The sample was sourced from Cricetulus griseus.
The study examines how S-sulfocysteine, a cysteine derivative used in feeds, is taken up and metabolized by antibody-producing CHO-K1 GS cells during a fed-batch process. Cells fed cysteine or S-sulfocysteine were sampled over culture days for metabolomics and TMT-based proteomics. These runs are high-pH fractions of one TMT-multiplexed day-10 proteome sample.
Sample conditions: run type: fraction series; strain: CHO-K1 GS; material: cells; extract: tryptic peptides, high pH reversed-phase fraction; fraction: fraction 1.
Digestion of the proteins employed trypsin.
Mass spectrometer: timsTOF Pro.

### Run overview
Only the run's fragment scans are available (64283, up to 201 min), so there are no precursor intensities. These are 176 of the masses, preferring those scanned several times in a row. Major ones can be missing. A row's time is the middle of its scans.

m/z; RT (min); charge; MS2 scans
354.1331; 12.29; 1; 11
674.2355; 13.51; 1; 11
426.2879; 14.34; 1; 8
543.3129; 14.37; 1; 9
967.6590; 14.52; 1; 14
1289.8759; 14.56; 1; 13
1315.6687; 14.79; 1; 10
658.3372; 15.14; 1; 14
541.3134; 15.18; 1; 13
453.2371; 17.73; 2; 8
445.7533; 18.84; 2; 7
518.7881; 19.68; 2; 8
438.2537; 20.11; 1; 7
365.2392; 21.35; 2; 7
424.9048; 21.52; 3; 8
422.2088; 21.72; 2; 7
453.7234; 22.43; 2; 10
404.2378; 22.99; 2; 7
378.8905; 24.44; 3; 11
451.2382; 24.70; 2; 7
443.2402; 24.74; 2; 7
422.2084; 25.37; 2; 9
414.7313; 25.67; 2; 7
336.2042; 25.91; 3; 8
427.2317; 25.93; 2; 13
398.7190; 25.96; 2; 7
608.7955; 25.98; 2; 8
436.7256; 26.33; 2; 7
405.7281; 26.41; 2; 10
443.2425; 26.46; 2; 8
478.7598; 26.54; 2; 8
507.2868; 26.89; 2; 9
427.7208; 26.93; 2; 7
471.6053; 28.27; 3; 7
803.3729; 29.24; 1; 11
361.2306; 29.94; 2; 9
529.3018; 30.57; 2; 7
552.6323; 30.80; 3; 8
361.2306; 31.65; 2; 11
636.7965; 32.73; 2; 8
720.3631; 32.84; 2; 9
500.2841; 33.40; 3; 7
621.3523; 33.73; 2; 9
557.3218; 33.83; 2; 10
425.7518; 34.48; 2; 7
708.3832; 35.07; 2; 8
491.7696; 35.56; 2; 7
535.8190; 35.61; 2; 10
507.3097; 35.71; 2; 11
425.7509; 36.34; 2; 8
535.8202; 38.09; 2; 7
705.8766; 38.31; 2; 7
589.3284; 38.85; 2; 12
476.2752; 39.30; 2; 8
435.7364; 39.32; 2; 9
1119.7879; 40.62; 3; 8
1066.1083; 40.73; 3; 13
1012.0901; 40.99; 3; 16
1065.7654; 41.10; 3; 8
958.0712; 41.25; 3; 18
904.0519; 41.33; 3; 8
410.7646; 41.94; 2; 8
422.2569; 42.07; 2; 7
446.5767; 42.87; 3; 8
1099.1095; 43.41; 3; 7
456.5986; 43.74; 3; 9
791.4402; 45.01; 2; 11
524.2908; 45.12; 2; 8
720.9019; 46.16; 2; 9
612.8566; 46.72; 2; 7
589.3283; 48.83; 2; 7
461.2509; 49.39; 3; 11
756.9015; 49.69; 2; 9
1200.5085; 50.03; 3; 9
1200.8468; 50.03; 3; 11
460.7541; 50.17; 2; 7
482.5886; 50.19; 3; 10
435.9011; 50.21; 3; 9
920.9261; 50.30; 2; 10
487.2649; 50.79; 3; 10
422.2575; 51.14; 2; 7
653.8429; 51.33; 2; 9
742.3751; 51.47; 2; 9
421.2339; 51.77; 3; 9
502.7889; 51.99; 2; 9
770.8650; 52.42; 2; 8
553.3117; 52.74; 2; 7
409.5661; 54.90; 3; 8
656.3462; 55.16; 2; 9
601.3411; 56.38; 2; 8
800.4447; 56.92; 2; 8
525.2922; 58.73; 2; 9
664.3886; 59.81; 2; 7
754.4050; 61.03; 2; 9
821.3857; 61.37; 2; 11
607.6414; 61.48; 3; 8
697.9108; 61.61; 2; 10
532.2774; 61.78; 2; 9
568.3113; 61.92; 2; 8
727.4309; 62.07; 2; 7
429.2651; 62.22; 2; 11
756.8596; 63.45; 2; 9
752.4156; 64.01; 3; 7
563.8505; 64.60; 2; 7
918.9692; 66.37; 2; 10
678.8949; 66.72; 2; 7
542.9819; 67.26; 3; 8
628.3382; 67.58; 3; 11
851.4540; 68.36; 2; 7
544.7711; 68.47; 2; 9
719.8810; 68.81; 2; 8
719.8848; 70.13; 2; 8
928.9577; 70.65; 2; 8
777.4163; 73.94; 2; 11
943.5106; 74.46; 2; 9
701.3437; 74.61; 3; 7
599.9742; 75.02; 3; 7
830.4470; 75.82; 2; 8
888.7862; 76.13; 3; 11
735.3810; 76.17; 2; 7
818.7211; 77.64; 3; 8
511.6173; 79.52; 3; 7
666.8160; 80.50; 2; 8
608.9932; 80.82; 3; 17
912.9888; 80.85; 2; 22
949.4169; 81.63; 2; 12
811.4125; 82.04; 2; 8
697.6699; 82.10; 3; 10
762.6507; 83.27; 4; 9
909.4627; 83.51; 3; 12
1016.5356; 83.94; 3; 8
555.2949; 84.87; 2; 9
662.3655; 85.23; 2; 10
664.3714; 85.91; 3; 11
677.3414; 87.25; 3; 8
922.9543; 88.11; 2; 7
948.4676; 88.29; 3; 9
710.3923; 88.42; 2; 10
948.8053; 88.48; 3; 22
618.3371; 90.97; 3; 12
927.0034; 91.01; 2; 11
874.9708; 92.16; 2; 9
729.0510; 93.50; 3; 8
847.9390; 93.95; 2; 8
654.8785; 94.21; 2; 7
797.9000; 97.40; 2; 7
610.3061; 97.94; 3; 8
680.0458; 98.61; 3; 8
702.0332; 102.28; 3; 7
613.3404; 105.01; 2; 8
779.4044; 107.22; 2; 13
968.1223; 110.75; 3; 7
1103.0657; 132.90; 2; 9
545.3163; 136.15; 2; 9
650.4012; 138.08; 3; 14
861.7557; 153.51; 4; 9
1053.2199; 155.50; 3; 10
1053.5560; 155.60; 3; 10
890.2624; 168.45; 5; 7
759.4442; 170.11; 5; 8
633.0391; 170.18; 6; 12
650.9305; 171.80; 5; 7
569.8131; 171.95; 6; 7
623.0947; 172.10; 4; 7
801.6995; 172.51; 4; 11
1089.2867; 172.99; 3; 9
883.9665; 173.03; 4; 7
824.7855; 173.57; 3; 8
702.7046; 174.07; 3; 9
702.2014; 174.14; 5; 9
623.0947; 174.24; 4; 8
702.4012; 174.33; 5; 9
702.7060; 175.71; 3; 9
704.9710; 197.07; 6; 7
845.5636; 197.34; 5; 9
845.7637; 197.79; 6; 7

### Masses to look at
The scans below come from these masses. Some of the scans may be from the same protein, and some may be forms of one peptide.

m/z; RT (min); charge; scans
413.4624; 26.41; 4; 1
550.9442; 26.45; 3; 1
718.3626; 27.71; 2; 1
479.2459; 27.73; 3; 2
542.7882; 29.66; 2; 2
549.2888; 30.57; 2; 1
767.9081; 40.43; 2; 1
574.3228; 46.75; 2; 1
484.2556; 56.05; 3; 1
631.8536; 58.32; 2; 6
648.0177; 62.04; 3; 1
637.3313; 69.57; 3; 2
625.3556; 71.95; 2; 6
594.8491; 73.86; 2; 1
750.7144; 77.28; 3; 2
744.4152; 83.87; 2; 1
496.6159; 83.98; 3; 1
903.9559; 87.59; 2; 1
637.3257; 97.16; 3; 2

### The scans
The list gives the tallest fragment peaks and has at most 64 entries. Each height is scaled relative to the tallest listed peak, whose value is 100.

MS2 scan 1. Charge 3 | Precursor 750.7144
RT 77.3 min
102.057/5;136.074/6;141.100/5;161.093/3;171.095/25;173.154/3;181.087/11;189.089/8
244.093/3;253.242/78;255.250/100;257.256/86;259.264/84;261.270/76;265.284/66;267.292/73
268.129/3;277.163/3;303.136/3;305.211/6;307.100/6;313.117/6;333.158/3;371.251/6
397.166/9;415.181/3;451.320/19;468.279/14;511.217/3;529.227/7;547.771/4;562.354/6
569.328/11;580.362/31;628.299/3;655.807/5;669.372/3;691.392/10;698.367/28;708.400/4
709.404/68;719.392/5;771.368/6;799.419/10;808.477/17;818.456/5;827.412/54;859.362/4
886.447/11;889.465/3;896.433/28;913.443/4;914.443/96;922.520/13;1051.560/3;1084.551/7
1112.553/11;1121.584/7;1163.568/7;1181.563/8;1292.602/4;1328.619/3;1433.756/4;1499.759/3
Candidate: (+304.21)-YTEESPTSENVEEK(+304.21)
Assignment confidence: secure, 99%
Also possible: none
Fragment assignments: 136.074 -> imm Y | 415.181 -> ESPT internal | 451.320 -> y1 | 468.279 -> b1 | 529.227 -> PTSEN internal | 562.354 -> y2-18 | 569.328 -> b2 | 580.362 -> y2 | 628.299 -> PTSENV internal | 691.392 -> y3-18 | 698.367 -> b3 | 709.404 -> y3 | 799.419 -> a4 | 808.477 -> y4 | 827.412 -> b4 | 886.447 -> a5 | 896.433 -> b5-18 | 914.443 -> b5 | 922.520 -> y5 | 1051.560 -> y6 | 1084.551 -> a7 | 1112.553 -> b7 | 1181.563 -> b8-18 | 1328.619 -> b9

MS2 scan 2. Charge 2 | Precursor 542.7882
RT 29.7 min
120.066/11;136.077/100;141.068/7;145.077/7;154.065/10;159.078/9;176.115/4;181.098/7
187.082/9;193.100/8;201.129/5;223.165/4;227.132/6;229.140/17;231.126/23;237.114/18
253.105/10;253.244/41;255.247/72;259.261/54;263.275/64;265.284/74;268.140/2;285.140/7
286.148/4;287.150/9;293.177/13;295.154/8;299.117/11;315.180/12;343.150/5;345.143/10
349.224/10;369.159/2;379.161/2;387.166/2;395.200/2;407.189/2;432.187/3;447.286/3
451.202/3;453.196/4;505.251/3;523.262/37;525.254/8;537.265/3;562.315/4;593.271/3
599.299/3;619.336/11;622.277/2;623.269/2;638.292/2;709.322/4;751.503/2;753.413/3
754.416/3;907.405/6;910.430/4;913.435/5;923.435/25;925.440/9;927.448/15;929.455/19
Candidate: (+304.21)-AADGYQR
Assignment confidence: uncertain, 40%
Also possible: none
Fragment assignments: 136.077 -> imm Y | 286.148 -> y2-17 | 447.286 -> b2 | 505.251 -> y4-18 | 523.262 -> y4 | 562.315 -> b3 | 619.336 -> b4 | 638.292 -> y5 | 709.322 -> y6

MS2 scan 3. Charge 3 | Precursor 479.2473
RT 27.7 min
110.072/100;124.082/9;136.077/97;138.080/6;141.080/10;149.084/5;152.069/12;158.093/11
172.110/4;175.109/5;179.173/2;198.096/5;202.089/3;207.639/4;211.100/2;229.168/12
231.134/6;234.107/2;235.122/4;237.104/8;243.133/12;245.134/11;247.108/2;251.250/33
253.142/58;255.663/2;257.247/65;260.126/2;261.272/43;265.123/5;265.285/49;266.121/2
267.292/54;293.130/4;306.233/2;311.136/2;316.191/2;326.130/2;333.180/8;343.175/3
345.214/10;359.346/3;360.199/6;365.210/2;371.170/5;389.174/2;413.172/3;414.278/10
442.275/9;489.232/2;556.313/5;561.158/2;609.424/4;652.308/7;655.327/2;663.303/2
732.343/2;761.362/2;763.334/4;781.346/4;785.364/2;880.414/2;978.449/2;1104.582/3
Candidate: (+304.21)-HNVEYEQGR
Assignment confidence: secure, 99%
Also possible: none
Fragment assignments: 110.072 -> imm H | 136.077 -> imm Y | 158.093 -> y1-17 | 343.175 -> y3-17 | 360.199 -> y3 | 414.278 -> a1 | 442.275 -> b1 | 489.232 -> y4 | 556.313 -> b2 | 652.308 -> y5 | 763.334 -> y6-18 | 781.346 -> y6 | 880.414 -> y7

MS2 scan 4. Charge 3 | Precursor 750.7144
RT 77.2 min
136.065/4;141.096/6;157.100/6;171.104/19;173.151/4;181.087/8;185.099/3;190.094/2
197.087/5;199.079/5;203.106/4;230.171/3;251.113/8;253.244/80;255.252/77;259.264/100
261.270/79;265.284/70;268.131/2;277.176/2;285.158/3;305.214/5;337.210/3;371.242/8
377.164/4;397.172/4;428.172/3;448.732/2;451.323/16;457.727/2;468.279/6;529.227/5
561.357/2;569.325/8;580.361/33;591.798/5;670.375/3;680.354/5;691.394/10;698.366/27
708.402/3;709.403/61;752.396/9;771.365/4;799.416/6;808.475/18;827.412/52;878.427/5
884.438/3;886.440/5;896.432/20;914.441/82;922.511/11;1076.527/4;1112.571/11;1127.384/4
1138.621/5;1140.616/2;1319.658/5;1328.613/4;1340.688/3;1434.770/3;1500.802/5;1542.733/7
The same precursor as scan 1 and at about the same time. Shared peaks include that scan's b4, b5, b9, y1, y2, y3, y4 and y5.
Candidate: (+304.21)-YTEESPTSENVEEK(+304.21)
Assignment confidence: secure, 99%
Also possible: none
Fragment assignments: 305.214 -> whole tag | 451.323 -> y1 | 468.279 -> b1 | 529.227 -> PTSEN internal | 569.325 -> b2 | 580.361 -> y2 | 670.375 -> a3 | 680.354 -> b3-18 | 691.394 -> y3-18 | 698.366 -> b3 | 709.403 -> y3 | 799.416 -> a4 | 808.475 -> y4 | 827.412 -> b4 | 886.440 -> a5 | 896.432 -> b5-18 | 914.441 -> b5 | 922.511 -> y5 | 1319.658 -> y9-17 | 1328.613 -> b9

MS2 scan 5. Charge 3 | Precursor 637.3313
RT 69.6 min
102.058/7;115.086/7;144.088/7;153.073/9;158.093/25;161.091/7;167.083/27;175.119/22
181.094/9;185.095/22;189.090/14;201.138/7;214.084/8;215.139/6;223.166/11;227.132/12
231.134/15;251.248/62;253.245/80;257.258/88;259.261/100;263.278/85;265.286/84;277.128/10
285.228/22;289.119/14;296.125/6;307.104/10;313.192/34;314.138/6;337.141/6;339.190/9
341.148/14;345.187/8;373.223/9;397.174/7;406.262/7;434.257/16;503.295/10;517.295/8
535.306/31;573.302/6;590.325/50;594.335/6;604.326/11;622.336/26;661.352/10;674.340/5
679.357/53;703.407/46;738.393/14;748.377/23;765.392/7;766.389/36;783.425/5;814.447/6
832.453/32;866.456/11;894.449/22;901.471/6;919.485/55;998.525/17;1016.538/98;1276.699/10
Candidate: (+304.21)-ETSGSQPSELSSGIAR
Assignment confidence: secure, 99%
Also possible: none
Fragment assignments: 158.093 -> y1-17 | 175.119 -> y1 | 406.262 -> a1 | 434.257 -> b1 | 503.295 -> y5 | 517.295 -> b2-18 | 535.306 -> b2 | 573.302 -> y6-17 | 590.325 -> y6 | 604.326 -> b3-18 | 622.336 -> b3 | 661.352 -> b4-18 | 679.357 -> b4 | 703.407 -> y7 | 738.393 -> a5 | 748.377 -> b5-18 | 766.389 -> b5 | 814.447 -> y8-18 | 832.453 -> y8 | 866.456 -> a6 | 894.449 -> b6 | 901.471 -> y9-18 | 919.485 -> y9 | 998.525 -> y10-18 | 1016.538 -> y10

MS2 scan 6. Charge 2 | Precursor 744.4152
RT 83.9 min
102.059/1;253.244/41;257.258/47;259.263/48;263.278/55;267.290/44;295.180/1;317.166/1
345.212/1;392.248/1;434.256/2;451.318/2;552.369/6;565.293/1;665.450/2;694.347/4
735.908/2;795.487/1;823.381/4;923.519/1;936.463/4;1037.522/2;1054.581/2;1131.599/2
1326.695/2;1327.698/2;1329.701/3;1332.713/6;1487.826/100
Candidate: (+304.21)-EMEEITK(+304.21)
Assignment confidence: probable, 90%
Also possible: none
Fragment assignments: 434.256 -> b1 | 451.318 -> y1 | 552.369 -> y2 | 565.293 -> b2 | 665.450 -> y3 | 694.347 -> b3 | 735.908 -> precursor-17(2+) | 823.381 -> b4 | 923.519 -> y5 | 936.463 -> b5 | 1037.522 -> b6 | 1054.581 -> y6 | 1487.826 -> precursor

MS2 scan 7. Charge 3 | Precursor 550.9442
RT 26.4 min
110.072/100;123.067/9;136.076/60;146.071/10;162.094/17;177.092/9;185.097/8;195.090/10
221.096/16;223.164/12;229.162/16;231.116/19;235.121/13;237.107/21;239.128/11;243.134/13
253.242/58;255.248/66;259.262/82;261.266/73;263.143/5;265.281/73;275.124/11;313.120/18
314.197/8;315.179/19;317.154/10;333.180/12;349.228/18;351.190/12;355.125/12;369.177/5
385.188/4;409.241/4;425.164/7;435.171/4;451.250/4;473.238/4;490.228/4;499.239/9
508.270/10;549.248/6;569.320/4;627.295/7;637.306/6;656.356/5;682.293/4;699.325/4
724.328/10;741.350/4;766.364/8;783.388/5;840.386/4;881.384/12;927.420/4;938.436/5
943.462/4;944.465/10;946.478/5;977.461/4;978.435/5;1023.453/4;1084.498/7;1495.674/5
Candidate: (+304.21)-TYSPDEEGHRR
Assignment confidence: probable, 90%
Also possible: none
Fragment assignments: 110.072 -> imm H | 136.076 -> imm Y | 314.197 -> y2-17 | 351.190 -> GHR internal | 451.250 -> y3-17 | 508.270 -> y4-17 | 569.320 -> b2 | 637.306 -> y5-17 | 656.356 -> b3 | 766.364 -> y6-17 | 783.388 -> y6 | 881.384 -> y7-17 | 977.461 -> y8-18 | 978.435 -> y8-17

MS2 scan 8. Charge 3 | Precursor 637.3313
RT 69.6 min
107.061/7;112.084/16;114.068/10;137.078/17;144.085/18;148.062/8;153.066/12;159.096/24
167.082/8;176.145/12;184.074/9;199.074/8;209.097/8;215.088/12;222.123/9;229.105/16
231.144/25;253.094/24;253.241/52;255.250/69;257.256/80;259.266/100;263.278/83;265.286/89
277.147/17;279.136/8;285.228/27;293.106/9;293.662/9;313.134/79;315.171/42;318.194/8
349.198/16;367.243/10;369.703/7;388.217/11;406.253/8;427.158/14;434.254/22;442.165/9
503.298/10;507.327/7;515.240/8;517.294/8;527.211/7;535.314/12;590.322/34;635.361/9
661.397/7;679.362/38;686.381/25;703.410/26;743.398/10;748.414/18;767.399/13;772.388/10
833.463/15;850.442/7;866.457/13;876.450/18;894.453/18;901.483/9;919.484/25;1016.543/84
Same precursor as scan 5 and at about the same time. Recurring here: that scan's b2, b4, b6, y5, y6, y7, y9 and y10.
Candidate: (+304.21)-ETSGSQPSELSSGIAR
Assignment confidence: secure, 99%
Also possible: none
Fragment assignments: 434.254 -> b1 | 503.298 -> y5 | 517.294 -> b2-18 | 535.314 -> b2 | 590.322 -> y6 | 679.362 -> b4 | 686.381 -> y7-17 | 703.410 -> y7 | 866.457 -> a6 | 876.450 -> b6-18 | 894.453 -> b6 | 901.483 -> y9-18 | 919.484 -> y9 | 1016.543 -> y10

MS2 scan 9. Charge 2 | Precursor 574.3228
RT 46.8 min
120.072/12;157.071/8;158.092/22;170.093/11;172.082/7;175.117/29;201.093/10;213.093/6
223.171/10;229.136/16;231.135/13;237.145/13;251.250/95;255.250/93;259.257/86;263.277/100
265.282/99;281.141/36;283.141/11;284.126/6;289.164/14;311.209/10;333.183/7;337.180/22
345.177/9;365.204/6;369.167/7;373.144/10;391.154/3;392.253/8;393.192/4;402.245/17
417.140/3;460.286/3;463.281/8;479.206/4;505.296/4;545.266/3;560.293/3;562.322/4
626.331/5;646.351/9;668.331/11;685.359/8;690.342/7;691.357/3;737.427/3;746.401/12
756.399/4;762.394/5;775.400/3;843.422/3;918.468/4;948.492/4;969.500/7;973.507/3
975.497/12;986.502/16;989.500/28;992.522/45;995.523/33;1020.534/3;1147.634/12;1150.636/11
Candidate: (+304.21)-SAPADLNR
Assignment confidence: probable, 90%
Also possible: none
Fragment assignments: 158.092 -> y1-17 | 175.117 -> y1 | 289.164 -> y2 | 392.253 -> b1 | 402.245 -> y3 | 463.281 -> b2 | 668.331 -> y6-17 | 685.359 -> y6 | 746.401 -> b5 | 756.399 -> y7 | 1147.634 -> precursor

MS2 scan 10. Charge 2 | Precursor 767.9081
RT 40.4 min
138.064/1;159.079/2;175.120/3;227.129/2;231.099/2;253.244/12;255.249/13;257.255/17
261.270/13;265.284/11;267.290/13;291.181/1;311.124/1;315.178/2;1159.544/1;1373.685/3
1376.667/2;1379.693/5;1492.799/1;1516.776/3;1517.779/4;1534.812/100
Candidate: (+304.21)-TEEQQQQLAR
Assignment confidence: uncertain, 60%
Also possible: none
Fragment assignments: 175.120 -> y1 | 1159.544 -> b7-17 | 1534.812 -> precursor

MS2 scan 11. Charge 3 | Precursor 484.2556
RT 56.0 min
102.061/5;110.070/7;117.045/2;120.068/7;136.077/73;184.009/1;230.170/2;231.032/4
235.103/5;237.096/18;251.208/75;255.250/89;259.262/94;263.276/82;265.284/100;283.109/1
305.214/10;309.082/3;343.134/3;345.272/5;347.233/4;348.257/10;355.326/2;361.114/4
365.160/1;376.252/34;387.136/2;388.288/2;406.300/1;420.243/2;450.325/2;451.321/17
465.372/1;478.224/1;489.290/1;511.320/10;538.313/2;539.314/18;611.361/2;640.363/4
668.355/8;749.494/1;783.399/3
Candidate: (+304.21)-AYEDGC(+57.02)K(+304.21)
Assignment confidence: secure, 99%
Also possible: none
Fragment assignments: 136.077 -> imm Y | 305.214 -> whole tag | 348.257 -> a1 | 376.252 -> b1 | 451.321 -> y1 | 511.320 -> a2 | 539.314 -> b2 | 611.361 -> y2 | 640.363 -> a3 | 668.355 -> b3 | 783.399 -> b4

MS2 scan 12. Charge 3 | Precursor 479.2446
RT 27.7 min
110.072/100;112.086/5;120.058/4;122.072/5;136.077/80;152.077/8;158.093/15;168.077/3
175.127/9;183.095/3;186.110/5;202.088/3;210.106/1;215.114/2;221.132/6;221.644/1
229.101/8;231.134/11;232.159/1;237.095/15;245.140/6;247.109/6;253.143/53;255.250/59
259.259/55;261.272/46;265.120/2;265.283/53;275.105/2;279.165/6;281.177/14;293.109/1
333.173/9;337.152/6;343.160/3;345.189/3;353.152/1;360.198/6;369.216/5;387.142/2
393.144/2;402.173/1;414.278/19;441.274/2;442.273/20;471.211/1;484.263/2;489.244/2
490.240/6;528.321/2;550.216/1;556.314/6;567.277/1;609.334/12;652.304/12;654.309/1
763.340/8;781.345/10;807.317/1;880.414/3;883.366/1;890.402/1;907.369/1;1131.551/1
The same precursor as scan 3 and at about the same time. Shared peaks include scan 3's b1, b2, y3, y4, y5, y6 and y7.
Candidate: (+304.21)-HNVEYEQGR
Assignment confidence: secure, 99%
Also possible: none
Fragment assignments: 110.072 -> imm H | 112.086 -> imm R-17 | 136.077 -> imm Y | 158.093 -> y1-17 | 215.114 -> y2-17 | 343.160 -> NVE internal | 360.198 -> y3 | 414.278 -> a1 | 442.273 -> b1 | 489.244 -> y4 | 528.321 -> a2 | 550.216 -> EYEQ internal | 556.314 -> b2 | 652.304 -> y5 | 763.340 -> y6-18 | 781.345 -> y6 | 880.414 -> y7

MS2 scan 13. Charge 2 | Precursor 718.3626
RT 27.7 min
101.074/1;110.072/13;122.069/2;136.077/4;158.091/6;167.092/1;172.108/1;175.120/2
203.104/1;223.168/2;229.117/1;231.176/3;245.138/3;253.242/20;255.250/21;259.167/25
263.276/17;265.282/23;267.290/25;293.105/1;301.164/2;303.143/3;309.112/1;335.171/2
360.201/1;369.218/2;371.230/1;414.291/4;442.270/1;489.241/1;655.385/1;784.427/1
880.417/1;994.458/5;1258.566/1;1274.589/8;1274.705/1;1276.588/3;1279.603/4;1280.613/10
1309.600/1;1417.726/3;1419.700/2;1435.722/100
Same neutral mass as scan 12, at another charge and at about the same time. The peaks in common include scan 12's b1, y3, y4 and y7.
Candidate: (+304.21)-HNVEYEQGR
Assignment confidence: probable, 90%
Also possible: none
Fragment assignments: 110.072 -> imm H | 136.077 -> imm Y | 158.091 -> y1-17 | 175.120 -> y1 | 360.201 -> y3 | 442.270 -> b1 | 489.241 -> y4 | 655.385 -> b3 | 784.427 -> b4 | 880.417 -> y7 | 994.458 -> y8 | 1435.722 -> precursor

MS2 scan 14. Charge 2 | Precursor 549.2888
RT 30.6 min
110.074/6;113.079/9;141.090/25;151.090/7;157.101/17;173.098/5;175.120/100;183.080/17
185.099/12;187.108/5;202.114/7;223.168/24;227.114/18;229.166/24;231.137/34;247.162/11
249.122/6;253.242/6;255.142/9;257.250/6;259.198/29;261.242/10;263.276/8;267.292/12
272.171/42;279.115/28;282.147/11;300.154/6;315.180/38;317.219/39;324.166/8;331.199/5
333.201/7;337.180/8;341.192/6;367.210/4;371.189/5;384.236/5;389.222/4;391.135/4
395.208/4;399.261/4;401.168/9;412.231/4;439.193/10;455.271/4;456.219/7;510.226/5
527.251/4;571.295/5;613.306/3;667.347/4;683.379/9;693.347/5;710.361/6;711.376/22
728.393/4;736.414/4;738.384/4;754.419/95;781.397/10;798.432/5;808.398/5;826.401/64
Candidate: (+42.01)-ASVAPSRDPR
Assignment confidence: favoured, 65%
Also possible: none
Fragment assignments: 175.120 -> y1 | 255.142 -> y2-17 | 272.171 -> y2 | 282.147 -> b3-18 | 300.154 -> b3 | 341.192 -> PSR internal | 371.189 -> b4 | 412.231 -> APSR internal | 456.219 -> PSRD internal | 613.306 -> y5-17 | 683.379 -> a7 | 710.361 -> y6-17 | 711.376 -> b7 | 781.397 -> y7-17 | 808.398 -> b8-18 | 826.401 -> b8

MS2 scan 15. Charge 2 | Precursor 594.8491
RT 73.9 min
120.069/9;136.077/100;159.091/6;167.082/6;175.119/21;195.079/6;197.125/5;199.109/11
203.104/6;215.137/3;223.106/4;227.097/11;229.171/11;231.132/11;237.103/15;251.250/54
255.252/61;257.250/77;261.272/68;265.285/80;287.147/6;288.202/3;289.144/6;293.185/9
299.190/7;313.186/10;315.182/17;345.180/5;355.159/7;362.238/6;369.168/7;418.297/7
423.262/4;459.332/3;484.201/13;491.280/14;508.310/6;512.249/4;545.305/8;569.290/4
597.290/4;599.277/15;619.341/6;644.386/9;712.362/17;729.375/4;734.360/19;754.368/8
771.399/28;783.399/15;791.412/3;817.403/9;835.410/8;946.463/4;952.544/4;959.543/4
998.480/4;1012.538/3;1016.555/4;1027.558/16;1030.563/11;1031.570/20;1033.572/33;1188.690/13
Candidate: (+304.21)-LPEQEIR
Assignment confidence: probable, 85%
Also possible: none
Fragment assignments: 175.119 -> y1 | 288.202 -> y2 | 418.297 -> b1 | 545.305 -> y4 | 644.386 -> b3 | 754.368 -> y6-17 | 771.399 -> y6 | 1188.690 -> precursor
Probable co-eluting peptide: (+304.21)-GEQDTYAISSYSR, charge 3, m/z 594.29; its peaks: 491.280 -> b2 | 512.249 -> y4 | 599.277 -> y5 | 712.362 -> y6 | 734.360 -> b4 | 783.399 -> y7 | 835.410 -> b5 | 946.463 -> y8

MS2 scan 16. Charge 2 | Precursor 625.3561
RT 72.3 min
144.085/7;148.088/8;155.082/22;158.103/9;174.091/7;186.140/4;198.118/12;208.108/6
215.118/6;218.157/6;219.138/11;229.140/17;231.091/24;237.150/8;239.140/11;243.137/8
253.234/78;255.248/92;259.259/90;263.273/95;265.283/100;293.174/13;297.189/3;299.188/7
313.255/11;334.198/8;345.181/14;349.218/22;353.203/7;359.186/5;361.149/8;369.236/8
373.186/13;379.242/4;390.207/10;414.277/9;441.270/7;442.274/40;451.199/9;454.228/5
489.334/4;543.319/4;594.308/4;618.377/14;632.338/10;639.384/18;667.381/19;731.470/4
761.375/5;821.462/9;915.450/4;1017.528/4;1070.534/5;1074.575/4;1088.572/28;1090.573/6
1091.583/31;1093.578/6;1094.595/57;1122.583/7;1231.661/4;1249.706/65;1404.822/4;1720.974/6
Candidate: (+304.21)-ALELESQR
Assignment confidence: uncertain, 45%
Also possible: none
Fragment assignments: 373.186 -> y3-17 | 390.207 -> y3 | 489.334 -> b2 | 618.377 -> b3 | 632.338 -> y5 | 731.470 -> b4 | 761.375 -> y6 | 1249.706 -> precursor

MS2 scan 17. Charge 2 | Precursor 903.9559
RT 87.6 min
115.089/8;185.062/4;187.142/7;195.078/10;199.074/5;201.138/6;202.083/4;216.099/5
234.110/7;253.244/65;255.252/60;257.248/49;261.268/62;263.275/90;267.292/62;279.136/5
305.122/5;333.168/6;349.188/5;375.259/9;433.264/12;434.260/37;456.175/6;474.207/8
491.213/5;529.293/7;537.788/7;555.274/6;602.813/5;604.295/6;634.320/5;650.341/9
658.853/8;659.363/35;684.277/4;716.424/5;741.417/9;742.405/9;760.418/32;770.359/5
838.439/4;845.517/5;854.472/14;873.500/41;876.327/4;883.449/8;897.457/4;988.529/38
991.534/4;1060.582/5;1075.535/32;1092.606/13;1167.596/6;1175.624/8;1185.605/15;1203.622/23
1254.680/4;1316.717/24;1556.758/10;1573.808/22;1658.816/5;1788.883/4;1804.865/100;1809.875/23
Candidate: (+304.21)-EPQTLDSQIQETN
Assignment confidence: secure, 99%
Also possible: none
Fragment assignments: 216.099 -> y2-18 | 234.110 -> y2 | 434.260 -> b1 | 491.213 -> y4 | 604.295 -> y5 | 659.363 -> b3 | 742.405 -> b4-18 | 760.418 -> b4 | 873.500 -> b5 | 988.529 -> b6 | 1175.624 -> a8 | 1185.605 -> b8-18 | 1203.622 -> b8 | 1316.717 -> b9 | 1556.758 -> b11-17 | 1573.808 -> b11

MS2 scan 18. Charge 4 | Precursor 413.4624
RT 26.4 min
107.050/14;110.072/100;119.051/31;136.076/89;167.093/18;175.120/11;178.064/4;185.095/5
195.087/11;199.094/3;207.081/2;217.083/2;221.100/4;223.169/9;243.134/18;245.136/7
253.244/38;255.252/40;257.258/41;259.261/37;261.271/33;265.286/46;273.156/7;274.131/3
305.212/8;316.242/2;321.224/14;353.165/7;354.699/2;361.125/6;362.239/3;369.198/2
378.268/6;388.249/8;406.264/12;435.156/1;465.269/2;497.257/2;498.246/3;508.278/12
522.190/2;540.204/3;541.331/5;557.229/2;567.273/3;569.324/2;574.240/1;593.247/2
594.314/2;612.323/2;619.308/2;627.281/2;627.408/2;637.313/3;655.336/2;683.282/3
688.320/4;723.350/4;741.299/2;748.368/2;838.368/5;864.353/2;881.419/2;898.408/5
Candidate: (+304.21)-TYSPDEEGHRR
Assignment confidence: probable, 90%
Also possible: none
Fragment assignments: 110.072 -> imm H | 136.076 -> imm Y | 175.120 -> y1 | 378.268 -> a1 | 406.264 -> b1 | 498.246 -> y8(2+) | 508.278 -> y4-17 | 541.331 -> a2 | 569.324 -> b2 | 637.313 -> y5-17 | 898.408 -> y7

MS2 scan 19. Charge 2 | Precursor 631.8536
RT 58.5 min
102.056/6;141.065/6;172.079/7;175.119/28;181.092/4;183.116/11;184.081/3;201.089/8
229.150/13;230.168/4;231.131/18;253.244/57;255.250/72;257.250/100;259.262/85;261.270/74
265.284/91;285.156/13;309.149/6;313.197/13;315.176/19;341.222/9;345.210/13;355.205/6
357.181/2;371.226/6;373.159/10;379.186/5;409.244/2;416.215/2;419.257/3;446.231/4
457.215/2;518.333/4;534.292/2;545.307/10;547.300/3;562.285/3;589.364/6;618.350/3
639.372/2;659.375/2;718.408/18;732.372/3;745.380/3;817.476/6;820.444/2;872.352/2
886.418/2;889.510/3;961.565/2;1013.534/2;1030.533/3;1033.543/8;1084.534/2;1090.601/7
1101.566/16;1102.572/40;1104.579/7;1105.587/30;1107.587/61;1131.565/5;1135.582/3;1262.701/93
Candidate: (+304.21)-GGVAEVAAER
Assignment confidence: probable, 90%
Also possible: none
Fragment assignments: 102.056 -> imm E | 175.119 -> y1 | 419.257 -> b2 | 446.231 -> y4 | 518.333 -> b3 | 545.307 -> y5 | 589.364 -> b4 | 718.408 -> b5 | 745.380 -> y7 | 817.476 -> b6 | 1262.701 -> precursor

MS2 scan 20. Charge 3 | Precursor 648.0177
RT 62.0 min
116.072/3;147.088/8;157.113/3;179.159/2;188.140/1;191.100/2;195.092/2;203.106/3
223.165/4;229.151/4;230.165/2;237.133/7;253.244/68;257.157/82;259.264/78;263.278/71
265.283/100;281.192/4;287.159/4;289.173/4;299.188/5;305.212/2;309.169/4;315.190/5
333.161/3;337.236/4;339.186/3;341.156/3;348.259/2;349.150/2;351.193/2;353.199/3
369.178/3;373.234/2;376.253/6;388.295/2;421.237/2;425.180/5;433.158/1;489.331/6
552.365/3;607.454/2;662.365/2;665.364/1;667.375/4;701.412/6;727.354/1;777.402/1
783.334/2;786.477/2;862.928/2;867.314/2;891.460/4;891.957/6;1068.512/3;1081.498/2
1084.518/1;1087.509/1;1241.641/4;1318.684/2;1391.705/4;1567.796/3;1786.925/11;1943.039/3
Candidate: (+304.21)-ALPDSSEDRDTK(+304.21)
Assignment confidence: probable, 90%
Also possible: none
Fragment assignments: 305.212 -> whole tag | 348.259 -> a1 | 376.253 -> b1 | 489.331 -> b2 | 552.365 -> y2 | 701.412 -> b4 | 727.354 -> y10(2+) | 1241.641 -> y8

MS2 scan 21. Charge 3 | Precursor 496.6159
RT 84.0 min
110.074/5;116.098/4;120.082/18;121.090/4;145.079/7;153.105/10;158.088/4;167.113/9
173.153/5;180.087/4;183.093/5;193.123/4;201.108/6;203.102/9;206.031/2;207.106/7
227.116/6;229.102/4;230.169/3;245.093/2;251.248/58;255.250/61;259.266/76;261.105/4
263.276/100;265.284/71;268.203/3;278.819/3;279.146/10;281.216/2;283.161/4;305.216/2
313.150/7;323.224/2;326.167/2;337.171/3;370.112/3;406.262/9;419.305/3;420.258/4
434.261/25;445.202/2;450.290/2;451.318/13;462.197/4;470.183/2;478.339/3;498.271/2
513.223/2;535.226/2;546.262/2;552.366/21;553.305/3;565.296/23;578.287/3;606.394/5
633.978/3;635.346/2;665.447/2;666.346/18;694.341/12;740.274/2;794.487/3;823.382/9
Same neutral mass as scan 6, in a different charge state and at about the same time. The peaks in common include that scan's b1, b2, b3, b4, y1, y2 and y3.
Candidate: (+304.21)-EMEEITK(+304.21)
Assignment confidence: secure, 99%
Also possible: none
Fragment assignments: 305.216 -> whole tag | 406.262 -> a1 | 434.261 -> b1 | 451.318 -> y1 | 552.366 -> y2 | 565.296 -> b2 | 665.447 -> y3 | 666.346 -> a3 | 694.341 -> b3 | 794.487 -> y4 | 823.382 -> b4

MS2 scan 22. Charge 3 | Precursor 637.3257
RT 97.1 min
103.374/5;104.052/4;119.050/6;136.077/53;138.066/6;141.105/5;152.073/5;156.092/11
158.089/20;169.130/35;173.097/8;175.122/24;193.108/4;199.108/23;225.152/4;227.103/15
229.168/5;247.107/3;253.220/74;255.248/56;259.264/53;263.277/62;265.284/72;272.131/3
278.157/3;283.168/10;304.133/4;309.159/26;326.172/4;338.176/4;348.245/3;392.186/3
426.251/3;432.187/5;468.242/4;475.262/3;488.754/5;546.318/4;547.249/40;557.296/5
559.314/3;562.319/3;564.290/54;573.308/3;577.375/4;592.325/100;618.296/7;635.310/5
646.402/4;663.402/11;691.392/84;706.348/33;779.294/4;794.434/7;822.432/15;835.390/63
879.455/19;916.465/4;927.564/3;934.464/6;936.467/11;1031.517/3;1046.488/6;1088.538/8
Candidate: (+304.21)-ASEVMGPVEAAPEYR
Assignment confidence: secure, 99%
Also possible: none
Fragment assignments: 104.052 -> imm M | 136.077 -> imm Y | 175.122 -> y1 | 199.108 -> PE-28 internal | 227.103 -> PE internal | 309.159 -> y5-18(2+) | 326.172 -> PVE internal | 338.176 -> y2 | 468.242 -> PVEAA internal | 547.249 -> y4-17 | 592.325 -> b3 | 618.296 -> y5-17 | 635.310 -> y5 | 663.402 -> a4 | 691.392 -> b4 | 706.348 -> y6 | 794.434 -> a5 | 822.432 -> b5 | 835.390 -> y7 | 879.455 -> b6 | 916.465 -> y8-18 | 934.464 -> y8 | 1031.517 -> y9 | 1088.538 -> y10

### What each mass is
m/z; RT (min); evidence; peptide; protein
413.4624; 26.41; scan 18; (+304.21)-TYSPDEEGHRR; Protein CTLA-2-beta (G3IGW0)
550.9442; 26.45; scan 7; (+304.21)-TYSPDEEGHRR; Protein CTLA-2-beta (G3IGW0)
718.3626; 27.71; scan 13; (+304.21)-HNVEYEQGR; Protein CTLA-2-beta (G3IGW0)
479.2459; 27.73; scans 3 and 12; (+304.21)-HNVEYEQGR; Protein CTLA-2-beta (G3IGW0)
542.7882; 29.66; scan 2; (+304.21)-AADGYQR (only a guess); STIP1, if the peptide is right
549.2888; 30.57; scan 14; (+42.01)-ASVAPSRDPR (uncertain); Protein CTLA-2-beta (G3IGW0), if the peptide is right
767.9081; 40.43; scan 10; (+304.21)-TEEQQQQLAR (uncertain); Tnfaip2, if the peptide is right
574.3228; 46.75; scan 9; (+304.21)-SAPADLNR; Map4
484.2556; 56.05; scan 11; (+304.21)-AYEDGC(+57.02)K(+304.21); STIP1
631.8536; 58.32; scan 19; (+304.21)-GGVAEVAAER; Tnfaip2
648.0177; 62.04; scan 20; (+304.21)-ALPDSSEDRDTK(+304.21); Strn
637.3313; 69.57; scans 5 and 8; (+304.21)-ETSGSQPSELSSGIAR; Map4
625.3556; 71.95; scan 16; (+304.21)-ALELESQR (only a guess); Tnfaip2, if the peptide is right
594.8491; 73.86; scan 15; (+304.21)-LPEQEIR; Strn
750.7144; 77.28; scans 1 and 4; (+304.21)-YTEESPTSENVEEK(+304.21); Protein CTLA-2-beta (G3IGW0)
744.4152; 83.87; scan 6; (+304.21)-EMEEITK(+304.21); Beta-hexosaminidase (A0A061I8U9)
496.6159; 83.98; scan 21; (+304.21)-EMEEITK(+304.21); Beta-hexosaminidase (A0A061I8U9)
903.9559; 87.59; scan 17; (+304.21)-EPQTLDSQIQETN; Map4
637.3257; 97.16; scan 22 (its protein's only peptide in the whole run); (+304.21)-ASEVMGPVEAAPEYR; Prpf31 (rests on one peptide)

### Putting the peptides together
- Scans 1, 3, 4, 7, 12, 13 and 18: 3 peptides of Protein CTLA-2-beta (I79_023037, G3IGW0). These scans cover residues 26-36, 49-57 and 85-98 of its 100 residues. Scan 14 may belong here too.
- Scans 5, 8, 9 and 17: 3 peptides of Microtubule-associated protein (Map4, A0A8C2LVF8). These scans cover residues 616-631, 814-821 and 1100-1112 of its 1112 residues.
- Scans 15 and 20: 2 peptides of Striatin (Strn, A0A9J7JY89). These scans cover residues 271-282 and 414-420 of its 809 residues.